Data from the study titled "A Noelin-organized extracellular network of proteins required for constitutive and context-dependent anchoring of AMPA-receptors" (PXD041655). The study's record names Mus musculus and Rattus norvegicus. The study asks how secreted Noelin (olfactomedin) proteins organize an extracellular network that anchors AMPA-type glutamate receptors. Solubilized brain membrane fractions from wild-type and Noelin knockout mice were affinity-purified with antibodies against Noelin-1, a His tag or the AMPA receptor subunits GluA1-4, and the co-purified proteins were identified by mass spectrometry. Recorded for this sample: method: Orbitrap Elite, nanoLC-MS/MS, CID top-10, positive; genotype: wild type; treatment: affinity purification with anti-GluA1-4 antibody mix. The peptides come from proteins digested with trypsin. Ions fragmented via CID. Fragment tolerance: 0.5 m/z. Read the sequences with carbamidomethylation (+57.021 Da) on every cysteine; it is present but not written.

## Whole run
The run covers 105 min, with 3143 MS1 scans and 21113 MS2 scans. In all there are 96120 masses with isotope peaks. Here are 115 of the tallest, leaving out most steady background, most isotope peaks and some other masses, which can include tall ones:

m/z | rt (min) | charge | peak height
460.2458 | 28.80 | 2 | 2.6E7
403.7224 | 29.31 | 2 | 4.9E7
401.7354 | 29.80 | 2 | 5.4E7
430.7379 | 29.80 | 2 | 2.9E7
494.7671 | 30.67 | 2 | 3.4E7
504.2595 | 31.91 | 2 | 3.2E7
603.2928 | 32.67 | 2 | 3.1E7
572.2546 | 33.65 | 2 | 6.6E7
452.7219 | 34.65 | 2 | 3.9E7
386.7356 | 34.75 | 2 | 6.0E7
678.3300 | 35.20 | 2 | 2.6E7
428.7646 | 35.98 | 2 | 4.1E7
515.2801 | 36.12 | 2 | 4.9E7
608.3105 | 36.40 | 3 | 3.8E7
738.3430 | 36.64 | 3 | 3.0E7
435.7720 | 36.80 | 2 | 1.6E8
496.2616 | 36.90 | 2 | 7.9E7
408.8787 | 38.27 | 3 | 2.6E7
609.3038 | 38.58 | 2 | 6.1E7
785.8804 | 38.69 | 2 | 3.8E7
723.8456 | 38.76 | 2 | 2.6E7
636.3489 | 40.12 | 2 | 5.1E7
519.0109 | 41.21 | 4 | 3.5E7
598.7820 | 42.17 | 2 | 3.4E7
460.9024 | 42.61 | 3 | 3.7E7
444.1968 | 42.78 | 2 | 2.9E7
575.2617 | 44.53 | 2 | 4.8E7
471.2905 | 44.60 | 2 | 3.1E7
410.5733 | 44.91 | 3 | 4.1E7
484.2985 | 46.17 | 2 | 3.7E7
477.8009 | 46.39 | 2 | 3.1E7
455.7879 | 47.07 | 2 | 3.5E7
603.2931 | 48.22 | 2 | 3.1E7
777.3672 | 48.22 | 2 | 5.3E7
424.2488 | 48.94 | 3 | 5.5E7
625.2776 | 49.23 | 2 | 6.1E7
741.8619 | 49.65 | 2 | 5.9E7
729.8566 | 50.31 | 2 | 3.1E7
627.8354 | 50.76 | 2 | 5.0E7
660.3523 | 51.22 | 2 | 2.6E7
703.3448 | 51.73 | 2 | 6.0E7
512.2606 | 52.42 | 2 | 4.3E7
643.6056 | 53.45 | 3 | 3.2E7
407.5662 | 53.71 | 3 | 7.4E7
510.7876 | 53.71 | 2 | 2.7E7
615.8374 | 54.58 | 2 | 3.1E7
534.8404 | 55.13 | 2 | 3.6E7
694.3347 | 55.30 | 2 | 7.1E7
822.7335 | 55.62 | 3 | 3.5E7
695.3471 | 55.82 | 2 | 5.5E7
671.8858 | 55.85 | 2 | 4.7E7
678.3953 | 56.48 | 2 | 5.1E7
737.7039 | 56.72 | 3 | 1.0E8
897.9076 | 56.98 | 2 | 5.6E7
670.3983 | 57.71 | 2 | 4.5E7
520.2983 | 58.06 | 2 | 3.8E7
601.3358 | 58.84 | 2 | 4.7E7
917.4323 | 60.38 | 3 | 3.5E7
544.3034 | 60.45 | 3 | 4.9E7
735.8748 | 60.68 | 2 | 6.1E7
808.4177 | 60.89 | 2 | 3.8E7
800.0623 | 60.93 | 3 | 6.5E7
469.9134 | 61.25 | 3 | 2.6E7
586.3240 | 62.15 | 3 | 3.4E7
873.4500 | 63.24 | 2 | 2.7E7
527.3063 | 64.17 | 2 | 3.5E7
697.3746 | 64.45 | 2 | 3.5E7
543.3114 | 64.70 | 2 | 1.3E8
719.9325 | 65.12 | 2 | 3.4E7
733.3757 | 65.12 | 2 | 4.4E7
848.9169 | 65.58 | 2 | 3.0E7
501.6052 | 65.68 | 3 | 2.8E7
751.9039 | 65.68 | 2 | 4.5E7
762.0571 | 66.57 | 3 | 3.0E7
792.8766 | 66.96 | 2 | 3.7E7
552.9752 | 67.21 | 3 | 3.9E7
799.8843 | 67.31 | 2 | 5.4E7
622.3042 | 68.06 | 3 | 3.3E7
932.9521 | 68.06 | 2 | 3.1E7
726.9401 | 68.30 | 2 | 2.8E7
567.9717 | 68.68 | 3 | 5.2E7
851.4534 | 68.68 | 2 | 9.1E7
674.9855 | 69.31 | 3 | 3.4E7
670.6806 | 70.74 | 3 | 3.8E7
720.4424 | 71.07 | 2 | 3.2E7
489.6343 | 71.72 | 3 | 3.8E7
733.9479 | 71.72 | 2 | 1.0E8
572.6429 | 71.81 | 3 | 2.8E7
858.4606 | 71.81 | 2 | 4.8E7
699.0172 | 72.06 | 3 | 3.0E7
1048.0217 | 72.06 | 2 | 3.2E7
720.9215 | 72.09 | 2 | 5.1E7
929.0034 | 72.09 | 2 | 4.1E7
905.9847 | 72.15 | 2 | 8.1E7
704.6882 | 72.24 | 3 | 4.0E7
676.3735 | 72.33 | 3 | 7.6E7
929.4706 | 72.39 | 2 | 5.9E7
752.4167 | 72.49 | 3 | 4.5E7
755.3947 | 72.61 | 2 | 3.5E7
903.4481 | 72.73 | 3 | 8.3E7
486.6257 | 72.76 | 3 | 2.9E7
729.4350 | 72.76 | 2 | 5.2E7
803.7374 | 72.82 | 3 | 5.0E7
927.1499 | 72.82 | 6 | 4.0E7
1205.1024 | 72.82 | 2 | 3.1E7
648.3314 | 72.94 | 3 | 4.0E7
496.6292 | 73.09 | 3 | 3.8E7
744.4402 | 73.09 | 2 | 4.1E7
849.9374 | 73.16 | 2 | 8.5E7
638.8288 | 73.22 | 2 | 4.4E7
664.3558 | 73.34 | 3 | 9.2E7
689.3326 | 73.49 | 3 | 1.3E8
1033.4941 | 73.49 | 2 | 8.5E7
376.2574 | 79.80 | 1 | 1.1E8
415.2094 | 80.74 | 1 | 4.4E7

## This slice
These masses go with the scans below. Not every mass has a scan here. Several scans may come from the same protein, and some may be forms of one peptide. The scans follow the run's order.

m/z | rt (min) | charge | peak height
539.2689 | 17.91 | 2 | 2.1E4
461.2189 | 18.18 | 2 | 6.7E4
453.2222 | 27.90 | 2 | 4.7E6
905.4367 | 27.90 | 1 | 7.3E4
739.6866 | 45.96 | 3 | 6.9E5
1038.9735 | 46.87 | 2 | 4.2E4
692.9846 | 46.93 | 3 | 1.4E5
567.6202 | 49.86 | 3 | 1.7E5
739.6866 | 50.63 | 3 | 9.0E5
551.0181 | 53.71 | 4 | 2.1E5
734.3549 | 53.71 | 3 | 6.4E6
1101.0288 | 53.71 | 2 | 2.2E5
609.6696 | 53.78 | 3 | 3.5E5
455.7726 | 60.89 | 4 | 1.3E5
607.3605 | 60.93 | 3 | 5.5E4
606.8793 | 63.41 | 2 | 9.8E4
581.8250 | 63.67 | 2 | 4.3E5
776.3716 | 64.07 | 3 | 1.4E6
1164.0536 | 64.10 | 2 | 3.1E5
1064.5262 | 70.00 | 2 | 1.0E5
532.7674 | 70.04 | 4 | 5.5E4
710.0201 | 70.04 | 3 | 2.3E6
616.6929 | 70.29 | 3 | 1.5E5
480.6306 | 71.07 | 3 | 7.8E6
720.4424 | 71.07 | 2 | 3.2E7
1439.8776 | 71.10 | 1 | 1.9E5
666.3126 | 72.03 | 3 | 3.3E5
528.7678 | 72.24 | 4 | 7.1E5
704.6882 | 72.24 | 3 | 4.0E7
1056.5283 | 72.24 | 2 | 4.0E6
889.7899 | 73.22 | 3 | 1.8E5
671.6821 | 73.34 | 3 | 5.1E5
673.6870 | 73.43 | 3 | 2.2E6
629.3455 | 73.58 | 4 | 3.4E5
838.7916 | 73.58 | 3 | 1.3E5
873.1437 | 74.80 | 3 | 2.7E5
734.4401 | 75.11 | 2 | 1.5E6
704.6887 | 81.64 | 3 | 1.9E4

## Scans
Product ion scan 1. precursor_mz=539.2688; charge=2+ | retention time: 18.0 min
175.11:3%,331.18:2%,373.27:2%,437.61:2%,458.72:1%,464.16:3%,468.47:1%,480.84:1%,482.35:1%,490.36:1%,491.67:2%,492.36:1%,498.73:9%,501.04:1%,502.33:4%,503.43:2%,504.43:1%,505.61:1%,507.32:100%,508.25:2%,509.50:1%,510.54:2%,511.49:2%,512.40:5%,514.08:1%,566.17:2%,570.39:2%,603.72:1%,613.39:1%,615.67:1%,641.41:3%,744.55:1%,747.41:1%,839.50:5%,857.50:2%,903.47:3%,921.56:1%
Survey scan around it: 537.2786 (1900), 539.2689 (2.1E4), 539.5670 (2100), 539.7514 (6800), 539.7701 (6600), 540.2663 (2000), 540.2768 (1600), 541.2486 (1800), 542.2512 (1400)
Proposed peptide: RIIEEM(ox)DR (confidence 0.90)
From: Glutamate receptor 3 (Gria3, Q9Z2W9)
Peak identities: b4 at 512.40, b5 at 641.41, y1 at 175.11

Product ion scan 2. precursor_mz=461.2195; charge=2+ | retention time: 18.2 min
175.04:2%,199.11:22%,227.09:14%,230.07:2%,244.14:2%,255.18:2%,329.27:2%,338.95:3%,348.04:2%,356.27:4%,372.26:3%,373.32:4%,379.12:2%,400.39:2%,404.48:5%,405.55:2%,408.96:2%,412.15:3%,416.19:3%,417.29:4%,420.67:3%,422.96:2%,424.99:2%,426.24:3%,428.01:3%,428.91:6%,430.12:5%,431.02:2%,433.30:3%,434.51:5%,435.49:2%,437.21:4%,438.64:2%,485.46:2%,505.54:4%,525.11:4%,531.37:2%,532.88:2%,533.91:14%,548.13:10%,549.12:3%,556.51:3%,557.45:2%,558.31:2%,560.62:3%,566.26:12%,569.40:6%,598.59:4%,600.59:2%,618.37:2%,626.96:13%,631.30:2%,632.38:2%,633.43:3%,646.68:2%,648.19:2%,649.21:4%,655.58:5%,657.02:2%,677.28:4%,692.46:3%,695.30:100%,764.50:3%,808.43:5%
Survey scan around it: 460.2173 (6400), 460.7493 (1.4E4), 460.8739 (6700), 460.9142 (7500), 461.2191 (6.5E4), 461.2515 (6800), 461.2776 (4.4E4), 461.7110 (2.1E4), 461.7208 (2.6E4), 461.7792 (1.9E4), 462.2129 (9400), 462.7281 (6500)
Proposed peptide: IIEEM(ox)DR (confidence 0.99)
From: Glutamate receptor 3 (Gria3, Q9Z2W9)
Peak identities: y5 at 695.30, a2 at 199.11, b2 at 227.09, y4 at 566.26, y6 at 808.43, y5-H2O at 677.28, b3 at 356.27, y3 at 437.21, b5 at 632.38

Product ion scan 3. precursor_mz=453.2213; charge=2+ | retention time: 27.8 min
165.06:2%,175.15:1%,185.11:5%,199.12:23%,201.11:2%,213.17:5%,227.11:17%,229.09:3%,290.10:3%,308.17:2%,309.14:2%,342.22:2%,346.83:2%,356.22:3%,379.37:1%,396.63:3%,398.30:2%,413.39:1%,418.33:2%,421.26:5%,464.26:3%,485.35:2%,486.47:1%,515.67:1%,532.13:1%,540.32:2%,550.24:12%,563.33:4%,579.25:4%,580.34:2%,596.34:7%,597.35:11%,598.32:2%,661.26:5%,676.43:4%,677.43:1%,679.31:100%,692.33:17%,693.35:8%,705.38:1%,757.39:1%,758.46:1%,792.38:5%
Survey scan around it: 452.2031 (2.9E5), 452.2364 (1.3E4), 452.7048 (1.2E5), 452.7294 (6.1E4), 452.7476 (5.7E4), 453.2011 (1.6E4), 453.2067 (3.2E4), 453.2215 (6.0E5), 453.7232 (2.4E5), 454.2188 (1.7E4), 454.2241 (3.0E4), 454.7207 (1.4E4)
Relative to scan 2, this peptide measures about 16.00 Da lighter. The peaks in common include that scan's b2 and b3. Moved by the same mass: scan 2's y3 to 421.26, y4 to 550.24, y5 to 679.31, y6 to 792.38.
Proposed peptide: IIEEMDR (confidence 0.99)
From: Glutamate receptor 3 (Gria3, Q9Z2W9)
Peak identities: y5 at 679.31, a2 at 199.12, b2 at 227.11, y4 at 550.24, y6 at 792.38, y5-H2O at 661.26, y3 at 421.26, y6(2+) at 396.63, b3 at 356.22, y2 at 290.10, y1 at 175.15

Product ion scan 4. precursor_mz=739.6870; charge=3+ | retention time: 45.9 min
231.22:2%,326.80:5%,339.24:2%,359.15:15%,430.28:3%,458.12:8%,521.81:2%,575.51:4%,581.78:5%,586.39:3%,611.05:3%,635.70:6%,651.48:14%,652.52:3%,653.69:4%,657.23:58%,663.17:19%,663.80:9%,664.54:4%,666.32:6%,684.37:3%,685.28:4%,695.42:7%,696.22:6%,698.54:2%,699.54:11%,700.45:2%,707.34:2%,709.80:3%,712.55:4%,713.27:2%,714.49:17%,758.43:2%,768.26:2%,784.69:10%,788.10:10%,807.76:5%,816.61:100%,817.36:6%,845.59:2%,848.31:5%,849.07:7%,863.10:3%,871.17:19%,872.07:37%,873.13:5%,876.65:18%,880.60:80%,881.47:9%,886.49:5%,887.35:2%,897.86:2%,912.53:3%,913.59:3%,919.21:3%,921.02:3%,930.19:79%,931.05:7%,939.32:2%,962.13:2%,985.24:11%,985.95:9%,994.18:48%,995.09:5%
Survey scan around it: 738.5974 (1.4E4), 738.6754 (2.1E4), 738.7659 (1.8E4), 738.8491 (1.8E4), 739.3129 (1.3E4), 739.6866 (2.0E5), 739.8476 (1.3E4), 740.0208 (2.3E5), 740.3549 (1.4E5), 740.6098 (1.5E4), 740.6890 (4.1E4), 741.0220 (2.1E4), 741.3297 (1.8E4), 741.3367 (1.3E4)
Proposed peptide: MVQVQGM(ox)TGNIQFDTYGRR (confidence 0.99)
From: Glutamate receptor 3 (Gria3, Q9Z2W9)
Peak identities: y14(2+) at 816.61, y15(2+) at 880.60, y16(2+) at 930.19, y17(2+) at 994.18, y17(3+) at 663.17, y12(2+) at 714.49, b3 at 359.15, y17-H2O(2+) at 985.24, y13(2+) at 788.10, y11(2+) at 663.80, b5 at 586.39, b2 at 231.22

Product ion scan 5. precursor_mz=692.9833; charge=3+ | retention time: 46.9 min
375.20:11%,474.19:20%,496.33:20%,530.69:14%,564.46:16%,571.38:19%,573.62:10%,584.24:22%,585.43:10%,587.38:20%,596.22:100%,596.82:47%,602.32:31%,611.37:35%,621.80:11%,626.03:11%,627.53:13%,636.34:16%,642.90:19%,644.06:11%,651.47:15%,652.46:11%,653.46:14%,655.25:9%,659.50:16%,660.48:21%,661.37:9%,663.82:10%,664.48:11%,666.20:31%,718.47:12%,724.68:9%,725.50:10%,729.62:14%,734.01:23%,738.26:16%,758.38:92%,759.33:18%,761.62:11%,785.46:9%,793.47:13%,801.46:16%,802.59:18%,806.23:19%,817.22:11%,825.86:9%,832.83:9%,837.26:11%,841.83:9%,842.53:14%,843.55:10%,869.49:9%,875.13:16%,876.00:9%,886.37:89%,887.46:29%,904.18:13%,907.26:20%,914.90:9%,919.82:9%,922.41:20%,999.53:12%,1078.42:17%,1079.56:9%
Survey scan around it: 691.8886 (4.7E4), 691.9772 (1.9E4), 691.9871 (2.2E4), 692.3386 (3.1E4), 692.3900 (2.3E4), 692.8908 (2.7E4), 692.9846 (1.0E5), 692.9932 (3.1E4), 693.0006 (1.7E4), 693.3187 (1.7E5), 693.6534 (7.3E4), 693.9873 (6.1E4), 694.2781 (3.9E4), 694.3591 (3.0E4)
Proposed peptide: M(ox)VQVQGM(ox)TGNIQFDTYGR (confidence 0.99)
From: Glutamate receptor 3 (Gria3, Q9Z2W9)
Peak identities: b11(2+) at 596.22, y6 at 758.38, y7 at 886.37, y5 at 611.37, b5 at 602.32, y7 M+1 at 887.46, b13(2+) at 734.01, b5-H2O at 584.24, b12(2+) at 660.48, y4 at 496.33, b4 at 474.19, b7 at 806.23, y14(2+) at 802.59, y6 M+1 at 759.33, b10 at 1078.42, y11(2+) at 636.34, y13(2+) at 738.26, y8 at 999.53, b3 at 375.20, b5-H2O M+1 at 585.43, b15(2+) at 841.83, b10 M+1 at 1079.56

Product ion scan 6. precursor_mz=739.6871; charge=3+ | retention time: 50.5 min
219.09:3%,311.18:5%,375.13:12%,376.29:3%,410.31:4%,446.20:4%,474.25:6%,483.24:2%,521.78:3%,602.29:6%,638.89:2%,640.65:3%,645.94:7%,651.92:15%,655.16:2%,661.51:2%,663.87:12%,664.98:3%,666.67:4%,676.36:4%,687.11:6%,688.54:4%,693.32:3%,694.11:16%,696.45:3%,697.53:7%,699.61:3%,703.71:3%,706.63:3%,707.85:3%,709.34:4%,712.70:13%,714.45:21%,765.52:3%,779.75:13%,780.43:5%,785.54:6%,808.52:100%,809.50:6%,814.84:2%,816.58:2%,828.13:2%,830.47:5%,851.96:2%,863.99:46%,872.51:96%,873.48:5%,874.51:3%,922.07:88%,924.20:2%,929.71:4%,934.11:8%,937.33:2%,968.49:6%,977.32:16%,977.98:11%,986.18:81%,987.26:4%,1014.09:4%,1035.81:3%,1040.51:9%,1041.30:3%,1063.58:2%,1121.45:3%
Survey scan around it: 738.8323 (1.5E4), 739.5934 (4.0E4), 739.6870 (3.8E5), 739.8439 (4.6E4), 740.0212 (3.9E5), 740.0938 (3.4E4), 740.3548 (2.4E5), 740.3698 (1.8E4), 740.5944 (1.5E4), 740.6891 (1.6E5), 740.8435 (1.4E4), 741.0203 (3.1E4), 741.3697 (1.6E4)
Relative to scan 5, the neutral mass is about 140.11 Da heavier. The peaks in common include scan 5's b3, b4 and b5. Moved by the same mass, divided by the ion's charge: scan 5's y13(2+) to 808.52 (y14(2+) here), y14(2+) to 872.51 (y15(2+) here).
Proposed peptide: M(ox)VQVQGMTGNIQFDTYGRR (confidence 0.99)
From: Glutamate receptor 3 (Gria3, Q9Z2W9)
Peak identities: y14(2+) at 808.52, y15(2+) at 872.51, y16(2+) at 922.07, y17(2+) at 986.18, y12(2+) at 714.45, y17-H2O(2+) or y17-NH3(2+) at 977.32, y13(2+) at 779.75, b3 at 375.13, y11(2+) at 663.87, b4 at 474.25, b5 at 602.29, b3 M+1 at 376.29, a2 at 219.09

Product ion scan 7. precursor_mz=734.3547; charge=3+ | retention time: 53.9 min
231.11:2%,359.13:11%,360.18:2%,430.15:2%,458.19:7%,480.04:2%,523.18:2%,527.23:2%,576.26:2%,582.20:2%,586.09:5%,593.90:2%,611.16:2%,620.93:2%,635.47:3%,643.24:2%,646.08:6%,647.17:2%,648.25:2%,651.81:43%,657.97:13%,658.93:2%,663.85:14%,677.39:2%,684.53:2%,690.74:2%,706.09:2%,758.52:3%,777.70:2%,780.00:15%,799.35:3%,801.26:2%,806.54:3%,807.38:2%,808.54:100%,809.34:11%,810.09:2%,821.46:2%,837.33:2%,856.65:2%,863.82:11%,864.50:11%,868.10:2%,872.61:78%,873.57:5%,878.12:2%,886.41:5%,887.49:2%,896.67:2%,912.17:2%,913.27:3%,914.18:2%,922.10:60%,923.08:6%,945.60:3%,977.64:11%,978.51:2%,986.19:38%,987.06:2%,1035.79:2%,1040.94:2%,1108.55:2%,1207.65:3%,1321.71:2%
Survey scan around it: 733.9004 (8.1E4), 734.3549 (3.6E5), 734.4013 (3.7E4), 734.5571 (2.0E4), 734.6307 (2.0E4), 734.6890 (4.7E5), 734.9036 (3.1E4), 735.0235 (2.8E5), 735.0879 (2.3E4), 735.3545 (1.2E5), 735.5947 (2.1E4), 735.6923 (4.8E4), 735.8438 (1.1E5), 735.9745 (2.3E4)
Relative to scan 4, this peptide measures about 16.00 Da lighter. Shared peaks include that scan's b3, b5 and y11(2+). Shifted by that mass, divided by the ion's charge: scan 4's y13(2+) to 780.00, y14(2+) to 808.54, y15(2+) to 872.61, y16(2+) to 922.10, y17(2+) to 986.19.
Proposed peptide: MVQVQGMTGNIQFDTYGRR (confidence 0.99)
From: Glutamate receptor 3 (Gria3, Q9Z2W9)
Peak identities: y14(2+) at 808.54, y15(2+) at 872.61, y16(2+) at 922.10, y17-H2O(3+) at 651.81, y17(2+) at 986.19, y13(2+) at 780.00, y11(2+) at 663.85, y17(3+) at 657.97, y15-NH3(2+) or y15-H2O(2+) at 863.82, b3 at 359.13, b4 at 458.19, b5 at 586.09, y14-H2O(2+) at 799.35, b6 at 643.24, b3 M+1 at 360.18, y18(3+) at 690.74, y18(2+) at 1035.79

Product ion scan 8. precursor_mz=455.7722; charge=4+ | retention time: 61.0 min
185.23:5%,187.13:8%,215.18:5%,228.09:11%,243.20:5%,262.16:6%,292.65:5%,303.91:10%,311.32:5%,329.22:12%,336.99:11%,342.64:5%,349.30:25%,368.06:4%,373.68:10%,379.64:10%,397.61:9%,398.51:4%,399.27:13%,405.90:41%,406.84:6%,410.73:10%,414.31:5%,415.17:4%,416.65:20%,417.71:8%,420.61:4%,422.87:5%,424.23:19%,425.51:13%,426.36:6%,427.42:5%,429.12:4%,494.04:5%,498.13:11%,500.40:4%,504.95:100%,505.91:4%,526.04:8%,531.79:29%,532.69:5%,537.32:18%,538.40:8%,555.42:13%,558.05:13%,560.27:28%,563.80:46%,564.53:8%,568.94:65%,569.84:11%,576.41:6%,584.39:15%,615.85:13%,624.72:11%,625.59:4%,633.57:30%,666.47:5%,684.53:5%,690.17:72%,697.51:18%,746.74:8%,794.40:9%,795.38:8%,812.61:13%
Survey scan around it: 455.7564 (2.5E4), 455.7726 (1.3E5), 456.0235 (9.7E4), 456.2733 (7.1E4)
Proposed peptide: INTILEQVVILGKHSR (confidence 0.99)
From: Glutamate receptor 3 (Gria3, Q9Z2W9)
Peak identities: y9(2+) at 504.95, y12(2+) at 690.17, y10(2+) at 568.94, y7(2+) at 405.90, y11(2+) at 633.57, y14(3+) at 531.79, y6(2+) at 349.30, b4-H2O at 424.23, y6 at 697.51, b5-H2O at 537.32, y5 at 584.39, y3 at 399.27, b5 at 555.42, b7 at 812.61, b3 at 329.22, b2 at 228.09, y9(3+) at 336.99, y10(3+) at 379.64, y13(2+) at 746.74, y2 at 262.16, a4 at 414.31, b6-H2O at 666.47, b6 at 684.53, b3-H2O at 311.32

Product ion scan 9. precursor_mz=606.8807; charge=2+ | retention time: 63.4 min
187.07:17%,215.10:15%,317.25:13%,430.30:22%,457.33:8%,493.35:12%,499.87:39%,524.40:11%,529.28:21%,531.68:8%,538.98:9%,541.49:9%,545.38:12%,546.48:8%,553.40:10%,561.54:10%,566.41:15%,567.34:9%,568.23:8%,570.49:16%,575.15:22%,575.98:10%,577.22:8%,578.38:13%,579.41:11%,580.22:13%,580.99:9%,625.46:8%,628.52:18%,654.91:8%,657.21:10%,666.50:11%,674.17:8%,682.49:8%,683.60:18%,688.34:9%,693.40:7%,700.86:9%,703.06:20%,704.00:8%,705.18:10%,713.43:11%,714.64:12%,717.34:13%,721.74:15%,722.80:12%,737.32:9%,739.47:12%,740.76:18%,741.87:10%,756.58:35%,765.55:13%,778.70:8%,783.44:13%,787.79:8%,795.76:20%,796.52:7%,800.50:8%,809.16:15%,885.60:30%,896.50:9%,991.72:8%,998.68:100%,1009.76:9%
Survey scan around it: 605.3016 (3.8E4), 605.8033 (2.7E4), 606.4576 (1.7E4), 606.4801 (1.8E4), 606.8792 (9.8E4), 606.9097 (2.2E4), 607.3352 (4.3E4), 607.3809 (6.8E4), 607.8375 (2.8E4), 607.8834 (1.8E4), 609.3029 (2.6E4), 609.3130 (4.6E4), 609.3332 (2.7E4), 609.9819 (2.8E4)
Proposed peptide: TILEQVVILGK (confidence 0.99)
From: Glutamate receptor 3 (Gria3, Q9Z2W9)
Peak identities: y9 at 998.68, y9(2+) at 499.87, y7 at 756.58, y8 at 885.60, y4 at 430.30, y5 at 529.28, y6 at 628.52, b2 at 215.10, b7-H2O at 765.55, y3 at 317.25, b7 at 783.44, y7-NH3 at 739.47, b6-H2O at 666.50, b8 at 896.50, b9 at 1009.76, b9-H2O at 991.72, b4 at 457.33

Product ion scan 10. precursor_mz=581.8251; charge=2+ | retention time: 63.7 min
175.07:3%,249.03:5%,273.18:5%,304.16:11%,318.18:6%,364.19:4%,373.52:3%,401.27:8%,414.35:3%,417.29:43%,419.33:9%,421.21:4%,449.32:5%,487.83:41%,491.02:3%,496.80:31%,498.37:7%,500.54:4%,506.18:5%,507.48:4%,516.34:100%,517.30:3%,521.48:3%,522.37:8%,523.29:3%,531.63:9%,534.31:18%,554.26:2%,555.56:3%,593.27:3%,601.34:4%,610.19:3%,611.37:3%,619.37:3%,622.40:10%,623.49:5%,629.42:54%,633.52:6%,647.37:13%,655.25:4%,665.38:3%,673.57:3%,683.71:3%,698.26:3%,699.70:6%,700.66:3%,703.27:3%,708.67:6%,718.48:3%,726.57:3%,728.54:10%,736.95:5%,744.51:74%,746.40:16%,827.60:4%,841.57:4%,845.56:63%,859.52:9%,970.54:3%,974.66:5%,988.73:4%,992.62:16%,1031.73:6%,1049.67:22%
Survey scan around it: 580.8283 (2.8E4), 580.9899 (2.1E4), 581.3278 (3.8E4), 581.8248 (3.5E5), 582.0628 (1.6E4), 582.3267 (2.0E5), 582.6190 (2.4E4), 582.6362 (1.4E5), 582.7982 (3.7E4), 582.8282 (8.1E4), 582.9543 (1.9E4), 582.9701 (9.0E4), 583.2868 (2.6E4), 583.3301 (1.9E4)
Proposed peptide: LGFTDIVLER (confidence 0.99)
From: Glutamate receptor 3 (Gria3, Q9Z2W9)
Peak identities: y4 at 516.34, y6 at 744.51, y7 at 845.56, y5 at 629.42, y3 at 417.29, y8-H2O(2+) at 487.83, y8(2+) at 496.80, y9 at 1049.67, b5 at 534.31, y8 at 992.62, b7 at 746.40, b6 at 647.37, y2 at 304.16, b7-H2O at 728.54, b4 at 419.33, b8 at 859.52, b4-H2O at 401.27, y4-H2O at 498.37, b3 at 318.18, y8-H2O at 974.66, b8-H2O at 841.57, y7-H2O at 827.60, a7 at 718.48, a6 at 619.37, y4 M+1 at 517.30, b9-H2O at 970.54, y1 at 175.07

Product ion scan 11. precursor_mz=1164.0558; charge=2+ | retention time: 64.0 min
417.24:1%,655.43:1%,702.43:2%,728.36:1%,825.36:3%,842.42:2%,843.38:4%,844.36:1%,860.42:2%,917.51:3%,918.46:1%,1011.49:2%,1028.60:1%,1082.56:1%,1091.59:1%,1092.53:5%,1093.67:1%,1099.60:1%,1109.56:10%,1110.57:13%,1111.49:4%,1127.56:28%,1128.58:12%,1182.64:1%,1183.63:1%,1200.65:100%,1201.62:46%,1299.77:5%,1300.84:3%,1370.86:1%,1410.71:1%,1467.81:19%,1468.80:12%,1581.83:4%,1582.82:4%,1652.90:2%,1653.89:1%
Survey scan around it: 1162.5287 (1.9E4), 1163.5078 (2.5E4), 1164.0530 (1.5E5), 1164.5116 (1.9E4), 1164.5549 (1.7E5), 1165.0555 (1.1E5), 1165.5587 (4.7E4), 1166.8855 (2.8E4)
Proposed peptide: unidentified

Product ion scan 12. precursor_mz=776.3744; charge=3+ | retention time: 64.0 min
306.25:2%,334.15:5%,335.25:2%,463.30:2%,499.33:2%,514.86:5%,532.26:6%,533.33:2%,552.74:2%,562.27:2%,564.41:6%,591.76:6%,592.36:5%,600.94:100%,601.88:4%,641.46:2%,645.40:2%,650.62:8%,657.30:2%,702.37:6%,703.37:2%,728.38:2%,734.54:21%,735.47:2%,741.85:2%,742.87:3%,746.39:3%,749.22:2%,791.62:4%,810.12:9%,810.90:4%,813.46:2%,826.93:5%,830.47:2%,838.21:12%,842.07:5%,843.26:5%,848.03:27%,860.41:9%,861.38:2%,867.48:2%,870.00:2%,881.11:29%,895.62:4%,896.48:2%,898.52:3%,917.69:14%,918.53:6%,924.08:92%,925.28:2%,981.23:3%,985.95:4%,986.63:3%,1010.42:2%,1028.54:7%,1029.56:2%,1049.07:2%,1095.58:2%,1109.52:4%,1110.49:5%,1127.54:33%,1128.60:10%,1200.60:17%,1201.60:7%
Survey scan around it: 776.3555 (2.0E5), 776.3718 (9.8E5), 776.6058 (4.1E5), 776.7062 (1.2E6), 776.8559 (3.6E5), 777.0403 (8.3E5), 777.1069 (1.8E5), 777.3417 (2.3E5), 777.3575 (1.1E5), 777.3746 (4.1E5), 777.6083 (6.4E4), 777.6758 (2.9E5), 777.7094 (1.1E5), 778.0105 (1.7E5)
Proposed peptide: unknown

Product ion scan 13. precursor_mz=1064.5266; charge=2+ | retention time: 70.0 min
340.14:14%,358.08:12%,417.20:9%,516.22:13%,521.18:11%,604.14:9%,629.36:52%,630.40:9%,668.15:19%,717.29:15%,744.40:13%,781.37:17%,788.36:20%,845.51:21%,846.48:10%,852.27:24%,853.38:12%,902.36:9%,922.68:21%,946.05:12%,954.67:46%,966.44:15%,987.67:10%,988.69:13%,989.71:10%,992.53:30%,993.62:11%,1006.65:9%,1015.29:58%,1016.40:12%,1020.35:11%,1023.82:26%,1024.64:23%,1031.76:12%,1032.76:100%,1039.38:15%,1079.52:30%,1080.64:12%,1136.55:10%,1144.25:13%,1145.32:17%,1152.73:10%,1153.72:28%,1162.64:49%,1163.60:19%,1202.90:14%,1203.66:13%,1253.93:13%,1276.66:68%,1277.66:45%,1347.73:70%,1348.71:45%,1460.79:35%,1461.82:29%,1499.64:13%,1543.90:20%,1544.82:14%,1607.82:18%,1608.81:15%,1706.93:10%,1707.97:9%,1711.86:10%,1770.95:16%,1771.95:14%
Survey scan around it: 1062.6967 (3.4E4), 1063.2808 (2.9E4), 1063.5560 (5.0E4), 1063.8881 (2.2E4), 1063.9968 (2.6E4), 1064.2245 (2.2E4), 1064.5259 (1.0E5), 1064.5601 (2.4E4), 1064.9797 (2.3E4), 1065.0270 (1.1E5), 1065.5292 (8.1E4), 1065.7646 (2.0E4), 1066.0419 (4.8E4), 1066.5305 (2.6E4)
Compared with scan 10, the neutral mass is about 965.40 Da heavier. Shared peaks include that scan's y3, y4, y5, y6, y7 and y8. Moved by the same mass: that scan's b5 to 1499.64 (b13 here), b7 to 1711.86 (b15 here).
Proposed peptide: GYHYM(ox)LANLGFTDIVLER (confidence 0.99)
From: Glutamate receptor 3 (Gria3, Q9Z2W9)
Peak identities: y12 at 1347.73, y11 at 1276.66, y5 at 629.36, y10 at 1162.64, y16(2+) at 954.67, y11 M+1 at 1277.66, y12 M+1 at 1348.71, y13 at 1460.79, y8 at 992.53, b9 at 1079.52, y13 M+1 at 1461.82, b7 at 852.27, y7 at 845.51, y10 M+1 at 1163.60, b5 at 668.15, y14 at 1607.82, b6 at 781.37, y15 at 1770.95, b8 at 966.44, y14 M+1 at 1608.81, b3-H2O at 340.14, y15 M+1 at 1771.95, y4 at 516.22, y6 at 744.40, b13 at 1499.64, b3 at 358.08, b7 M+1 at 853.38, b9 M+1 at 1080.64, b4 at 521.18, y8 M+1 at 993.62, b10 at 1136.55, y7 M+1 at 846.48, b15 at 1711.86, y5 M+1 at 630.40, y3 at 417.20

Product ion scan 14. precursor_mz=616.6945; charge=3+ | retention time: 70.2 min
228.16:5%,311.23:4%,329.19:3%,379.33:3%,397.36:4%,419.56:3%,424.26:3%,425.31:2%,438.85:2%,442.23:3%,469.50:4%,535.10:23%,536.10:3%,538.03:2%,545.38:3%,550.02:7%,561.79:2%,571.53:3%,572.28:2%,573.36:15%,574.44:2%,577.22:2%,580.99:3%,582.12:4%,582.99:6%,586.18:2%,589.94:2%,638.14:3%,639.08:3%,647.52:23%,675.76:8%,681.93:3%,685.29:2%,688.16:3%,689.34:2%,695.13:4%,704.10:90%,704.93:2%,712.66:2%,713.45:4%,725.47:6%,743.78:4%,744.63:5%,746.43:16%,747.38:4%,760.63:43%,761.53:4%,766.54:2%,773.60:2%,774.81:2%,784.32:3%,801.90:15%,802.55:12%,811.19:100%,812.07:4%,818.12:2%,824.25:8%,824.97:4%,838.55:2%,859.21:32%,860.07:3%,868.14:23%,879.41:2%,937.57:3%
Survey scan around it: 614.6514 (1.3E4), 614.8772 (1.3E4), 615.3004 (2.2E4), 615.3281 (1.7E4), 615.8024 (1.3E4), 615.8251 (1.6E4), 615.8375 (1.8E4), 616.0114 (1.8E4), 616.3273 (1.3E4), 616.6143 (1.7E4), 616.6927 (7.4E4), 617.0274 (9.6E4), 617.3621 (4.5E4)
Relative to scan 8, this peptide measures about 28.00 Da heavier. Recurring here: scan 8's b2 and b3. Moved by the same mass, divided by the ion's charge: that scan's y6 to 725.47, y10(2+) to 582.99, y12(2+) to 704.10, y13(2+) to 760.63.
Proposed peptide: INTILEQVVILGKHS(fo)R (confidence 0.75); INTILEQVVILGK(fo)HSR (confidence 0.10)
Same sequence; the site is what is uncertain.
From: Glutamate receptor 3 (Gria3, Q9Z2W9)
Peak identities, assuming the first: y14(2+) at 811.19, y12(2+) at 704.10, y13(2+) at 760.63, y15-H2O(2+) at 859.21, y11(2+) or b12(2+) at 647.52, y14-H2O(3+) at 535.10, y15(2+) at 868.14, y14-H2O(2+) at 801.90, y15-H2O(3+) or y15-NH3(3+) at 573.36, y10(2+) at 582.99, y6 at 725.47, b2 at 228.16, b3-H2O at 311.23, b4 at 442.23, b3 at 329.19, b4-H2O at 424.26, y8 at 937.57, y7 at 838.55

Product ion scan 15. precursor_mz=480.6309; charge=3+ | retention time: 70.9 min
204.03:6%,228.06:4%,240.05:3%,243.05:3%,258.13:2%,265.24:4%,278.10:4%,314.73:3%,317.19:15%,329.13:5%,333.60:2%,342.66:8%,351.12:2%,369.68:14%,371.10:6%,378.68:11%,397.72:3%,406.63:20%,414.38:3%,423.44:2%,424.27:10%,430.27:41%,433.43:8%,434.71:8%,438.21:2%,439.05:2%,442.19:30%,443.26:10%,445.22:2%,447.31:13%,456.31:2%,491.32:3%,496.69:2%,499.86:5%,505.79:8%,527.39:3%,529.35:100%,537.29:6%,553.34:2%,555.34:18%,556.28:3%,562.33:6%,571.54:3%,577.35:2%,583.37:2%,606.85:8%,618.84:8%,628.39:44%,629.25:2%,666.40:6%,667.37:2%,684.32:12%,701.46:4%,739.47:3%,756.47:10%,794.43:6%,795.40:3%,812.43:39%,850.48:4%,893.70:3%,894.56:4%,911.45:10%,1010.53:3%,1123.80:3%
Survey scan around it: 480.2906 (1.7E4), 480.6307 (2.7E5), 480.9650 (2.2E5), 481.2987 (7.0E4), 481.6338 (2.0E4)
Compared with scan 9, this peptide measures about 227.12 Da heavier. Recurring here: that scan's y3, y4, y5, y6, y7 and y9(2+). Moved by the same mass: scan 9's b2 to 442.19 (b4 here), b4 to 684.32 (b6 here), b7 to 1010.53 (b9 here).
Proposed peptide: INTILEQVVILGK (confidence 0.99)
From: Glutamate receptor 3 (Gria3, Q9Z2W9)
Peak identities: y5 at 529.35, y6 at 628.39, y4 at 430.27, b7 at 812.43, b4 at 442.19, b7(2+) at 406.63, b5 at 555.34, y3 at 317.19, b8-H2O(2+) at 447.31, b6 at 684.32, y7(2+) at 378.68, b4-H2O at 424.27, y7 at 756.47, b8 at 911.45, y8-NH3(2+) or y8-H2O(2+) at 434.71, b9(2+) at 505.79, b11(2+) at 618.84, b6(2+) at 342.66, y11(2+) at 606.85, b10(2+) at 562.33, b5-H2O at 537.29, b7-H2O at 794.43, b6-H2O at 666.40, y2 at 204.03, b3 at 329.13, y9(2+) at 499.86, y5(2+) at 265.24, b2 at 228.06, y6(2+) at 314.73, b7-H2O(2+) at 397.72, b9 at 1010.53, y7-NH3 at 739.47, y6 M+1 at 629.25

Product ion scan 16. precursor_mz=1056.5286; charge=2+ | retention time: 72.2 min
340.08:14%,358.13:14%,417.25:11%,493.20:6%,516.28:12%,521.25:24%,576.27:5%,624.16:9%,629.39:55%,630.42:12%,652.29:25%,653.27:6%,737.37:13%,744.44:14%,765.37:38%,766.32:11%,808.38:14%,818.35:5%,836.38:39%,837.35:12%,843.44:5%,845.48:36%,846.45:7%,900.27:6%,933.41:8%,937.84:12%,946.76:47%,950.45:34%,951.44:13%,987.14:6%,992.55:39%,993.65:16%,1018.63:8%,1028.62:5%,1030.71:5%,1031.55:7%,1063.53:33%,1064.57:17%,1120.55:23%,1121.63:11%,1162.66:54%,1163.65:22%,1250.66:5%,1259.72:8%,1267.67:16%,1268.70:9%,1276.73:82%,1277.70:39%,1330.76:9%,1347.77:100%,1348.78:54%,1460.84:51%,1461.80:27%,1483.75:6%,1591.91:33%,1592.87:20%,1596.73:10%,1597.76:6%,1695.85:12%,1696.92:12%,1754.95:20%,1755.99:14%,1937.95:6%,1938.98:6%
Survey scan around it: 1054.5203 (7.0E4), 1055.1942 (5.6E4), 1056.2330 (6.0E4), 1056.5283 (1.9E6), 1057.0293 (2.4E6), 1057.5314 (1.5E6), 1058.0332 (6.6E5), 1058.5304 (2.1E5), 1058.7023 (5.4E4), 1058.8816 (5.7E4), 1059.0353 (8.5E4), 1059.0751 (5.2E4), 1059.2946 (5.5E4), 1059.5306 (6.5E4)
Against scan 13, the neutral mass is about 16.00 Da lighter. Shared peaks include scan 13's y5, y6, y7, y8, y10, y11, y12 and y13. Shifted by that mass: that scan's b5 to 652.29, b6 to 765.37, b7 to 836.38, b8 to 950.45, b9 to 1063.53.
Proposed peptide: GYHYMLANLGFTDIVLER (confidence 0.99)
From: Glutamate receptor 3 (Gria3, Q9Z2W9)
Peak identities: y12 at 1347.77, y11 at 1276.73, y5 at 629.39, y10 at 1162.66, y12 M+1 at 1348.78, y13 at 1460.84, y16(2+) at 946.76, y8 at 992.55, b7 at 836.38, y11 M+1 at 1277.70, b6 at 765.37, y7 at 845.48, b8 at 950.45, b9 at 1063.53, y14 at 1591.91, y13 M+1 at 1461.80, b5 at 652.29, b4 at 521.25, b10 at 1120.55, y10 M+1 at 1163.65, y14 M+1 at 1592.87, y15 at 1754.95, b9 M+1 at 1064.57, y8 M+1 at 993.65, b11 at 1267.67, b3 at 358.13, a7 at 808.38, b3-H2O at 340.08, y6 at 744.44, y15 M+1 at 1755.99, b8 M+1 at 951.44, a6 at 737.37, b15 at 1695.85, y4 at 516.28, y5 M+1 at 630.42, b7 M+1 at 837.35, b15 M+1 at 1696.92, b10 M+1 at 1121.63, b6 M+1 at 766.32, y3 at 417.25, b14 at 1596.73, y12-NH3 at 1330.76, b11 M+1 at 1268.70, b8-NH3 at 933.41, y11-NH3 at 1259.72, y7 M+1 at 846.45, y9-H2O at 1031.55, b13 at 1483.75, b5 M+1 at 653.27, b17 at 1937.95, a4 at 493.20, b14 M+1 at 1597.76, b17 M+1 at 1938.98, b7-H2O at 818.35, b11-NH3 at 1250.66

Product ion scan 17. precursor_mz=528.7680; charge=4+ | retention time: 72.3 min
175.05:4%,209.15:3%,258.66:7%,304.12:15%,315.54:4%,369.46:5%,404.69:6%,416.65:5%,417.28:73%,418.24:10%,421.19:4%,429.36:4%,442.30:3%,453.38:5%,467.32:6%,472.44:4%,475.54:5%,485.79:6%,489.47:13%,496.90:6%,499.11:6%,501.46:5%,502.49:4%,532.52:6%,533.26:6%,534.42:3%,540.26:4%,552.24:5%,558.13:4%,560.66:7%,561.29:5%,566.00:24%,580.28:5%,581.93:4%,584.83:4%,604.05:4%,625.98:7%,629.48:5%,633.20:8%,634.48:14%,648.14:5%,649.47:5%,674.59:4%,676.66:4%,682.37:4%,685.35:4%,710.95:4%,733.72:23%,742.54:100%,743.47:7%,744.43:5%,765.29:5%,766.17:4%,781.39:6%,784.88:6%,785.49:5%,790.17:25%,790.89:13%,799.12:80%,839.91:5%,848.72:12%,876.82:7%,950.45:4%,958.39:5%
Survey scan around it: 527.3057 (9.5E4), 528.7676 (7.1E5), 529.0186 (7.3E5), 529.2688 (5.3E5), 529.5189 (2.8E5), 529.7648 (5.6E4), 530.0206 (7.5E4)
The same neutral mass as scan 16, in a different charge state and at about the same time. Recurring here: scan 16's b6, b8, y3 and y5.
Proposed peptide: GYHYMLANLGFTDIVLER (confidence 0.99)
From: Glutamate receptor 3 (Gria3, Q9Z2W9)
Peak identities: b13(2+) at 742.54, b14(2+) at 799.12, y3 at 417.28, b14-H2O(2+) at 790.17, b13-H2O(2+) or b13-NH3(2+) at 733.72, y2 at 304.12, b11(2+) at 634.48, b15(2+) at 848.72, y3 M+1 at 418.24, y5 at 629.48, b6 at 765.29, b8 at 950.45, y10(2+) at 581.93, y1 at 175.05

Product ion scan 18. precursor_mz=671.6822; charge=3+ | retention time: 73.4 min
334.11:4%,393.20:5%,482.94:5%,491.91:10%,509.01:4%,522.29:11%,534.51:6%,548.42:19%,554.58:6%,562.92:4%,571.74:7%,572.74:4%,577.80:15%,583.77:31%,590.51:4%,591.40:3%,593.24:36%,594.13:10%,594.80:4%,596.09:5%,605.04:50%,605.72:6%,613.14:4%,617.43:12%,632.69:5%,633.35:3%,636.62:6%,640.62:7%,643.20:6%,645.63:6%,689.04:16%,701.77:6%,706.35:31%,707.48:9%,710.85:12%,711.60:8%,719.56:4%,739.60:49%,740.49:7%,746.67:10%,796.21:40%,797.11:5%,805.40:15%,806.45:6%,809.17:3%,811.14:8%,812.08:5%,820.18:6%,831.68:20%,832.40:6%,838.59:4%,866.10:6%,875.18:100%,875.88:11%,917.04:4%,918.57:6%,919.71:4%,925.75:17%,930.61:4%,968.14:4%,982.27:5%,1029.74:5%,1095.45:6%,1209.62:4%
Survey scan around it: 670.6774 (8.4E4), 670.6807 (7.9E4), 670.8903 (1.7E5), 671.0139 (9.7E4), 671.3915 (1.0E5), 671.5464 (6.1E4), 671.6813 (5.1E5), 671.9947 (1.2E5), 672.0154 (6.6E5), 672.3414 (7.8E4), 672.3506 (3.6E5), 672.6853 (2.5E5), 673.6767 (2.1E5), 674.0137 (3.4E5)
Proposed peptide: YTSALTHDAILVIAEAFR with a sodium ion in place of a proton (+21.982 Da) (unlocalised) (confidence 0.90)
From: Glutamate receptor 3 (Gria3, Q9Z2W9)
Peak identities: y16(2+) at 875.18, b11(2+) at 605.04, y13(2+) at 739.60, y14(2+) at 796.21, y5 at 593.24, y6 at 706.35, y16(3+) at 583.77, y15(2+) at 831.68, b10(2+) at 548.42, y17(2+) at 925.75, y12(2+) at 689.04, y7 at 805.40, y16-H2O(3+) at 577.80, b13(2+) at 710.85, y17(3+) at 617.43, y4 at 522.29, b14(2+) at 746.67, b9(2+) at 491.91, y5 M+1 at 594.13, y6 M+1 at 707.48, b15(2+) at 811.14, y7 M+1 at 806.45, b10 at 1095.45, y8 at 918.57, y3 at 393.20, b9 at 982.27, y8 M+1 at 919.71, b3-H2O at 334.11

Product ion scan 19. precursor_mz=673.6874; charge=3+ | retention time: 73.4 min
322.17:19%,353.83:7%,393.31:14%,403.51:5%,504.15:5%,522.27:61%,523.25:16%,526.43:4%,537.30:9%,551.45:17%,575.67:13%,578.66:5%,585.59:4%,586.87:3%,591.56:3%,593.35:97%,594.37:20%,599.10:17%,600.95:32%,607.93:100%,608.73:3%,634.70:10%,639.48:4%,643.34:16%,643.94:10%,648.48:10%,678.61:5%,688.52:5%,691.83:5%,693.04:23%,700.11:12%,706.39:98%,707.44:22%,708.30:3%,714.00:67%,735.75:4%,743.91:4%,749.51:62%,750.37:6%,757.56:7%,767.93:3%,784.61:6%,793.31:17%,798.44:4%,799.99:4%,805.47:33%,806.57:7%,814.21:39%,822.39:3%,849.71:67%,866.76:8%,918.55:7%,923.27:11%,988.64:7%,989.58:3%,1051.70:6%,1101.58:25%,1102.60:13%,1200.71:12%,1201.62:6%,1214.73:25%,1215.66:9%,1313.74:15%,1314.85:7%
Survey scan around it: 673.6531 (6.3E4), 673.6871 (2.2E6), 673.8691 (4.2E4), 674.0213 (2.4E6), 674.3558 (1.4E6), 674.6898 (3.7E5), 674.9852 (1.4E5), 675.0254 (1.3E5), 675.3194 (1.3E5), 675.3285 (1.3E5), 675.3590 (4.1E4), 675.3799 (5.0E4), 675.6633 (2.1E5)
Proposed peptide: no reliable match

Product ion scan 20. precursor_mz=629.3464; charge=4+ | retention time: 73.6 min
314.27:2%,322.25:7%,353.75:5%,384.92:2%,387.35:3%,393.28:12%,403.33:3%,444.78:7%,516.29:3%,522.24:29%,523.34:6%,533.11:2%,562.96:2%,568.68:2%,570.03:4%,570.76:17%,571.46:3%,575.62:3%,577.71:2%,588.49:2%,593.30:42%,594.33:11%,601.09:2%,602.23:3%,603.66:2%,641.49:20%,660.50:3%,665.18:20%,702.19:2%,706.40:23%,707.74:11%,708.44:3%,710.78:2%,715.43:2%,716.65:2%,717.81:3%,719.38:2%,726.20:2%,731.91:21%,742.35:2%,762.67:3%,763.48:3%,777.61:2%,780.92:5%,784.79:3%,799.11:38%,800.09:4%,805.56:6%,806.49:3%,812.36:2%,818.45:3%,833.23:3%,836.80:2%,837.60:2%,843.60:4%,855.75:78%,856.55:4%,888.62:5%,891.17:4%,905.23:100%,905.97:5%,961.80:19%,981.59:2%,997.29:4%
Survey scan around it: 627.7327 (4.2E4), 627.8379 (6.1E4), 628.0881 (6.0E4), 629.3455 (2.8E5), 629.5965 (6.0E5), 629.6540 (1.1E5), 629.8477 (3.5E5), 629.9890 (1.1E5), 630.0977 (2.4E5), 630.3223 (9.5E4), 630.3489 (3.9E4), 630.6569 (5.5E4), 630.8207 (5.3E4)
Relative to scan 18, the neutral mass is about 501.33 Da heavier. The peaks in common include that scan's y3, y4, y5, y6 and y7. Shifted by that mass, divided by the ion's charge: scan 18's b10(2+) to 799.11 (b15(2+) here), b11(2+) to 855.75 (b16(2+) here), b13(2+) to 961.80 (b18(2+) here).
Proposed peptide: NAPLKYTSALTHDAILVIAEAFR (confidence 0.90)
From: Glutamate receptor 3 (Gria3, Q9Z2W9)
Peak identities: b17(2+) at 905.23, b16(2+) at 855.75, y5 at 593.30, b15(2+) at 799.11, y4 at 522.24, y6 at 706.40, b21(3+) at 731.91, b19(3+) at 665.18, b18(3+) at 641.49, b18(2+) at 961.80, y3 at 393.28, y5 M+1 at 594.33, y2 at 322.25, y7 at 805.56, y4 M+1 at 523.34, y7 M+1 at 806.49

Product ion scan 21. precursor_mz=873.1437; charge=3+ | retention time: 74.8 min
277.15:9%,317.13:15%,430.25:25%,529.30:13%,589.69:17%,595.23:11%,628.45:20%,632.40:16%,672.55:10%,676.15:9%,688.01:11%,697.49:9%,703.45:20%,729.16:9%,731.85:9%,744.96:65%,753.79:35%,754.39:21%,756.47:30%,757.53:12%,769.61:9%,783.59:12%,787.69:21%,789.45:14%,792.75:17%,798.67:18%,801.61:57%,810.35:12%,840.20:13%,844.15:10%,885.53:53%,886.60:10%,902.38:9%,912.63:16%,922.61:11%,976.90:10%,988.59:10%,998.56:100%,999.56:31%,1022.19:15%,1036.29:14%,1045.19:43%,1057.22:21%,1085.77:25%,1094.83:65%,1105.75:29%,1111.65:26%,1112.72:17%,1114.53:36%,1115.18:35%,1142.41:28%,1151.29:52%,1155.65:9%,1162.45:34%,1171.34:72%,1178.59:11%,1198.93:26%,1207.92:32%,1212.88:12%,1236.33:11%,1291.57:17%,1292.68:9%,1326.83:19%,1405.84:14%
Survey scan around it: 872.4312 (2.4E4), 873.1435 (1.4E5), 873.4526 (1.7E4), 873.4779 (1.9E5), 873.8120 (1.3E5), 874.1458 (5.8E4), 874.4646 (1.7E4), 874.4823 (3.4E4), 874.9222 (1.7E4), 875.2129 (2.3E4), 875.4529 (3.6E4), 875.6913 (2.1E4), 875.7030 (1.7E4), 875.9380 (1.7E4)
Compared with scan 15, this peptide measures about 1177.54 Da heavier. Recurring here: that scan's y3, y4, y5, y6 and y7. Moved by the same mass, divided by the ion's charge: scan 15's b9(2+) to 1094.83 (b18(2+) here), b10(2+) to 1151.29 (b19(2+) here), b11(2+) to 1207.92 (b20(2+) here).
Proposed peptide: YLIDCEVERINTILEQVVILGK (confidence 0.99)
From: Glutamate receptor 3 (Gria3, Q9Z2W9)
Peak identities: y9 at 998.56, y20(2+) at 1171.34, b12-H2O(2+) at 744.96, b18(2+) at 1094.83, b13-H2O(2+) at 801.61, y8 at 885.53, b19(2+) at 1151.29, b17(2+) at 1045.19, y19(2+) at 1114.53, b12(2+) at 753.79, b20(2+) at 1207.92, y9 M+1 at 999.56, y7 at 756.47, y10 at 1111.65, y4 at 430.25, y18(2+) at 1057.22, b11(2+) at 703.45, y6 at 628.45, y12 at 1326.83, y14(2+) at 798.67, b9(2+) at 589.69, y10 M+1 at 1112.72, b10 at 1291.57, y16(2+) at 912.63, y3 at 317.13, y14-H2O(2+) at 789.45, y5 at 529.30, b13(2+) at 810.35, y7 M+1 at 757.53, b21(2+) at 1236.33, b9 at 1178.59, b15-H2O(2+) at 922.61, y17(2+) at 976.90, y8 M+1 at 886.60, b2 at 277.15, b10 M+1 at 1292.68

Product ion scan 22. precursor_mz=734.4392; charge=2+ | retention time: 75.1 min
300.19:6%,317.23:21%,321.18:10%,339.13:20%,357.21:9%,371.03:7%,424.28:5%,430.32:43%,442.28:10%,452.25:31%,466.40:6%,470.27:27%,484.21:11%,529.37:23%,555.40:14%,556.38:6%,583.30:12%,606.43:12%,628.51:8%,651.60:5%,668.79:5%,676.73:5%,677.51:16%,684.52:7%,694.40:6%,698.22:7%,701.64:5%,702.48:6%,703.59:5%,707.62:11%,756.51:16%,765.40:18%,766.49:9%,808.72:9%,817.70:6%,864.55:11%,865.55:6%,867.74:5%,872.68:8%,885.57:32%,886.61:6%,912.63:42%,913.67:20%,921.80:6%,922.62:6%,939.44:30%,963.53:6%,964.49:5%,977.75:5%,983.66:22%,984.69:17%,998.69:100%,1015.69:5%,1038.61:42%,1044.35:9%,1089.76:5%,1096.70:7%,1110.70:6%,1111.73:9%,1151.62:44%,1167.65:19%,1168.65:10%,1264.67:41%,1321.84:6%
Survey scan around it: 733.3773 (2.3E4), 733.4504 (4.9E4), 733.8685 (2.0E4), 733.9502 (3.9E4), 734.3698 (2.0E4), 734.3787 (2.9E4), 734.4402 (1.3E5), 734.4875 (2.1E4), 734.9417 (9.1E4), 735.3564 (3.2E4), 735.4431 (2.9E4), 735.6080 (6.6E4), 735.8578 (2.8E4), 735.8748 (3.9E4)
Against scan 15, the neutral mass is about 27.99 Da heavier. The peaks in common include scan 15's y3, y4, y5, y6 and y7. Moved by the same mass: that scan's b3 to 357.21, b4 to 470.27, b5 to 583.30, b8 to 939.44, b9 to 1038.61.
Proposed peptide: (fo)-INTILEQVVILGK (confidence 0.85)
From: Glutamate receptor 3 (Gria3, Q9Z2W9)
Peak identities: y9 at 998.69, b10 at 1151.62, y4 at 430.32, b9 at 1038.61, b11 at 1264.67, y8 at 885.57, b4-H2O at 452.25, b8 at 939.44, b4 at 470.27, y5 at 529.37, y3 at 317.23, b3-H2O at 339.13, y7 at 756.51, a5 at 555.40, b5 at 583.30, a4 at 442.28, y10 at 1111.73, b3 at 357.21, y6 at 628.51, y8 M+1 at 886.61, y3-NH3 at 300.19, b6-H2O at 694.40, b12 at 1321.84

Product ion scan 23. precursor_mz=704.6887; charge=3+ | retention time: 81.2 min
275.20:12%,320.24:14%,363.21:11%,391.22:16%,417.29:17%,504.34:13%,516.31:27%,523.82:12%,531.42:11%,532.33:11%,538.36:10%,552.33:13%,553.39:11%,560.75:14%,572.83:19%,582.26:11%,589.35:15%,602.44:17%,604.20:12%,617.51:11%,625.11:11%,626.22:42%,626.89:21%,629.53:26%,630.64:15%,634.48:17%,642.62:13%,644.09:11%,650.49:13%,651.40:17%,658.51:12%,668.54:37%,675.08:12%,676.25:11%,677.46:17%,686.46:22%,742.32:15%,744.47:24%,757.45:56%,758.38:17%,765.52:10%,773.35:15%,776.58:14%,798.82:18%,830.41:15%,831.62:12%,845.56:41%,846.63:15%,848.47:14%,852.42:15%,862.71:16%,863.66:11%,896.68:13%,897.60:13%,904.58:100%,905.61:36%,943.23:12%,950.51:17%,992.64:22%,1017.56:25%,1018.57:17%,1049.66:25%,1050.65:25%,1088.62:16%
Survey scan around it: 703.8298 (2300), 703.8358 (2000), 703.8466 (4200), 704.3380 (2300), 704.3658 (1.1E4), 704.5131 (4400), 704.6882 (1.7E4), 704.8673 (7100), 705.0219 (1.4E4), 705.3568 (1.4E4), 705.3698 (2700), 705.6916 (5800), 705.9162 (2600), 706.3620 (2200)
The same neutral mass as scan 17, in a different charge state, but 9 min later. Shared peaks include scan 17's b8, b11(2+), b13(2+), b15(2+), y3 and y5.
Proposed peptide: GYHYMLANLGFTDIVLER (confidence 0.99)
From: Glutamate receptor 3 (Gria3, Q9Z2W9)
Peak identities: y7 at 845.56, y4 at 516.31, y5 at 629.53, y9 at 1049.66, y6 at 744.47, y8 at 992.64, y3 at 417.29, b11(2+) at 634.48, b8 at 950.51, b13(2+) at 742.32, y7 M+1 at 846.63, b10(2+) at 560.75, b15(2+) at 848.47

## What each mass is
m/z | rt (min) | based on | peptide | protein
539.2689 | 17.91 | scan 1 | RIIEEM(ox)DR | Gria3
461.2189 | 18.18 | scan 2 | IIEEM(ox)DR | Gria3
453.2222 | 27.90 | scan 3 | IIEEMDR | Gria3
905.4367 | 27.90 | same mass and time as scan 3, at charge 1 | IIEEMDR | Gria3
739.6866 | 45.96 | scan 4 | MVQVQGM(ox)TGNIQFDTYGRR | Gria3
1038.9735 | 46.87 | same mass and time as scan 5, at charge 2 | M(ox)VQVQGM(ox)TGNIQFDTYGR | Gria3
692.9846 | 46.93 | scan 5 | M(ox)VQVQGM(ox)TGNIQFDTYGR | Gria3
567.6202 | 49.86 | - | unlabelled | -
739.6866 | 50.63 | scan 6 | M(ox)VQVQGMTGNIQFDTYGRR | Gria3
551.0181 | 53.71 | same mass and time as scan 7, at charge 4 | MVQVQGMTGNIQFDTYGRR | Gria3
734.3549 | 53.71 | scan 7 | MVQVQGMTGNIQFDTYGRR | Gria3
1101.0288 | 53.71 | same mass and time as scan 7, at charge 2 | MVQVQGMTGNIQFDTYGRR | Gria3
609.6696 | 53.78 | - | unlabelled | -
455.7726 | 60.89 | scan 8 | INTILEQVVILGKHSR | Gria3
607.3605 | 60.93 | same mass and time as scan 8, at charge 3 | INTILEQVVILGKHSR | Gria3
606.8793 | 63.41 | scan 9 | TILEQVVILGK | Gria3
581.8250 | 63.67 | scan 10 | LGFTDIVLER | Gria3
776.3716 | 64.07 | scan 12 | unlabelled | -
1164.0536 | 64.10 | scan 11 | unlabelled | -
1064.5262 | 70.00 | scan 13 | GYHYM(ox)LANLGFTDIVLER | Gria3
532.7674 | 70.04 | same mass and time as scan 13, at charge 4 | GYHYM(ox)LANLGFTDIVLER | Gria3
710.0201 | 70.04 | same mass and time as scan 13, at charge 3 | GYHYM(ox)LANLGFTDIVLER | Gria3
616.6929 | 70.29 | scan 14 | INTILEQVVILGKHS(fo)R (site uncertain) | Gria3
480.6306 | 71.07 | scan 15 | INTILEQVVILGK | Gria3
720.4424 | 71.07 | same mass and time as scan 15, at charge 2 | INTILEQVVILGK | Gria3
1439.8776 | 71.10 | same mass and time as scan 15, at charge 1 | INTILEQVVILGK | Gria3
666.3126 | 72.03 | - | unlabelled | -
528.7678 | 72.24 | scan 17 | GYHYMLANLGFTDIVLER | Gria3
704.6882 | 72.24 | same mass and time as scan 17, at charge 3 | GYHYMLANLGFTDIVLER | Gria3
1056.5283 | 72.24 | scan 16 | GYHYMLANLGFTDIVLER | Gria3
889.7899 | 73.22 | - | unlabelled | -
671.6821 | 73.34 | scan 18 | YTSALTHDAILVIAEAFR, carrying a sodium ion in place of a proton (+21.982 Da) at an undetermined site | Gria3
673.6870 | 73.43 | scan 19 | unlabelled | -
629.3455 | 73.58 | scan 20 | NAPLKYTSALTHDAILVIAEAFR | Gria3
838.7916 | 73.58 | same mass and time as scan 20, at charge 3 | NAPLKYTSALTHDAILVIAEAFR | Gria3
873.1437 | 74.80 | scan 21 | YLIDCEVERINTILEQVVILGK | Gria3
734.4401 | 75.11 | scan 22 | (fo)-INTILEQVVILGK | Gria3
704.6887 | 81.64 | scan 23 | GYHYMLANLGFTDIVLER | Gria3

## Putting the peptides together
- Scans 1, 2, 3, 4, 5, 6, 7, 8, 9, 10, 13, 14, 15, 16, 17, 18, 20, 21, 22 and 23: 12 peptides of Glutamate receptor 3 (Gria3, Q9Z2W9). These scans cover residues 198-205, 211-253, 294-316 and 354-372 of its 888 residues.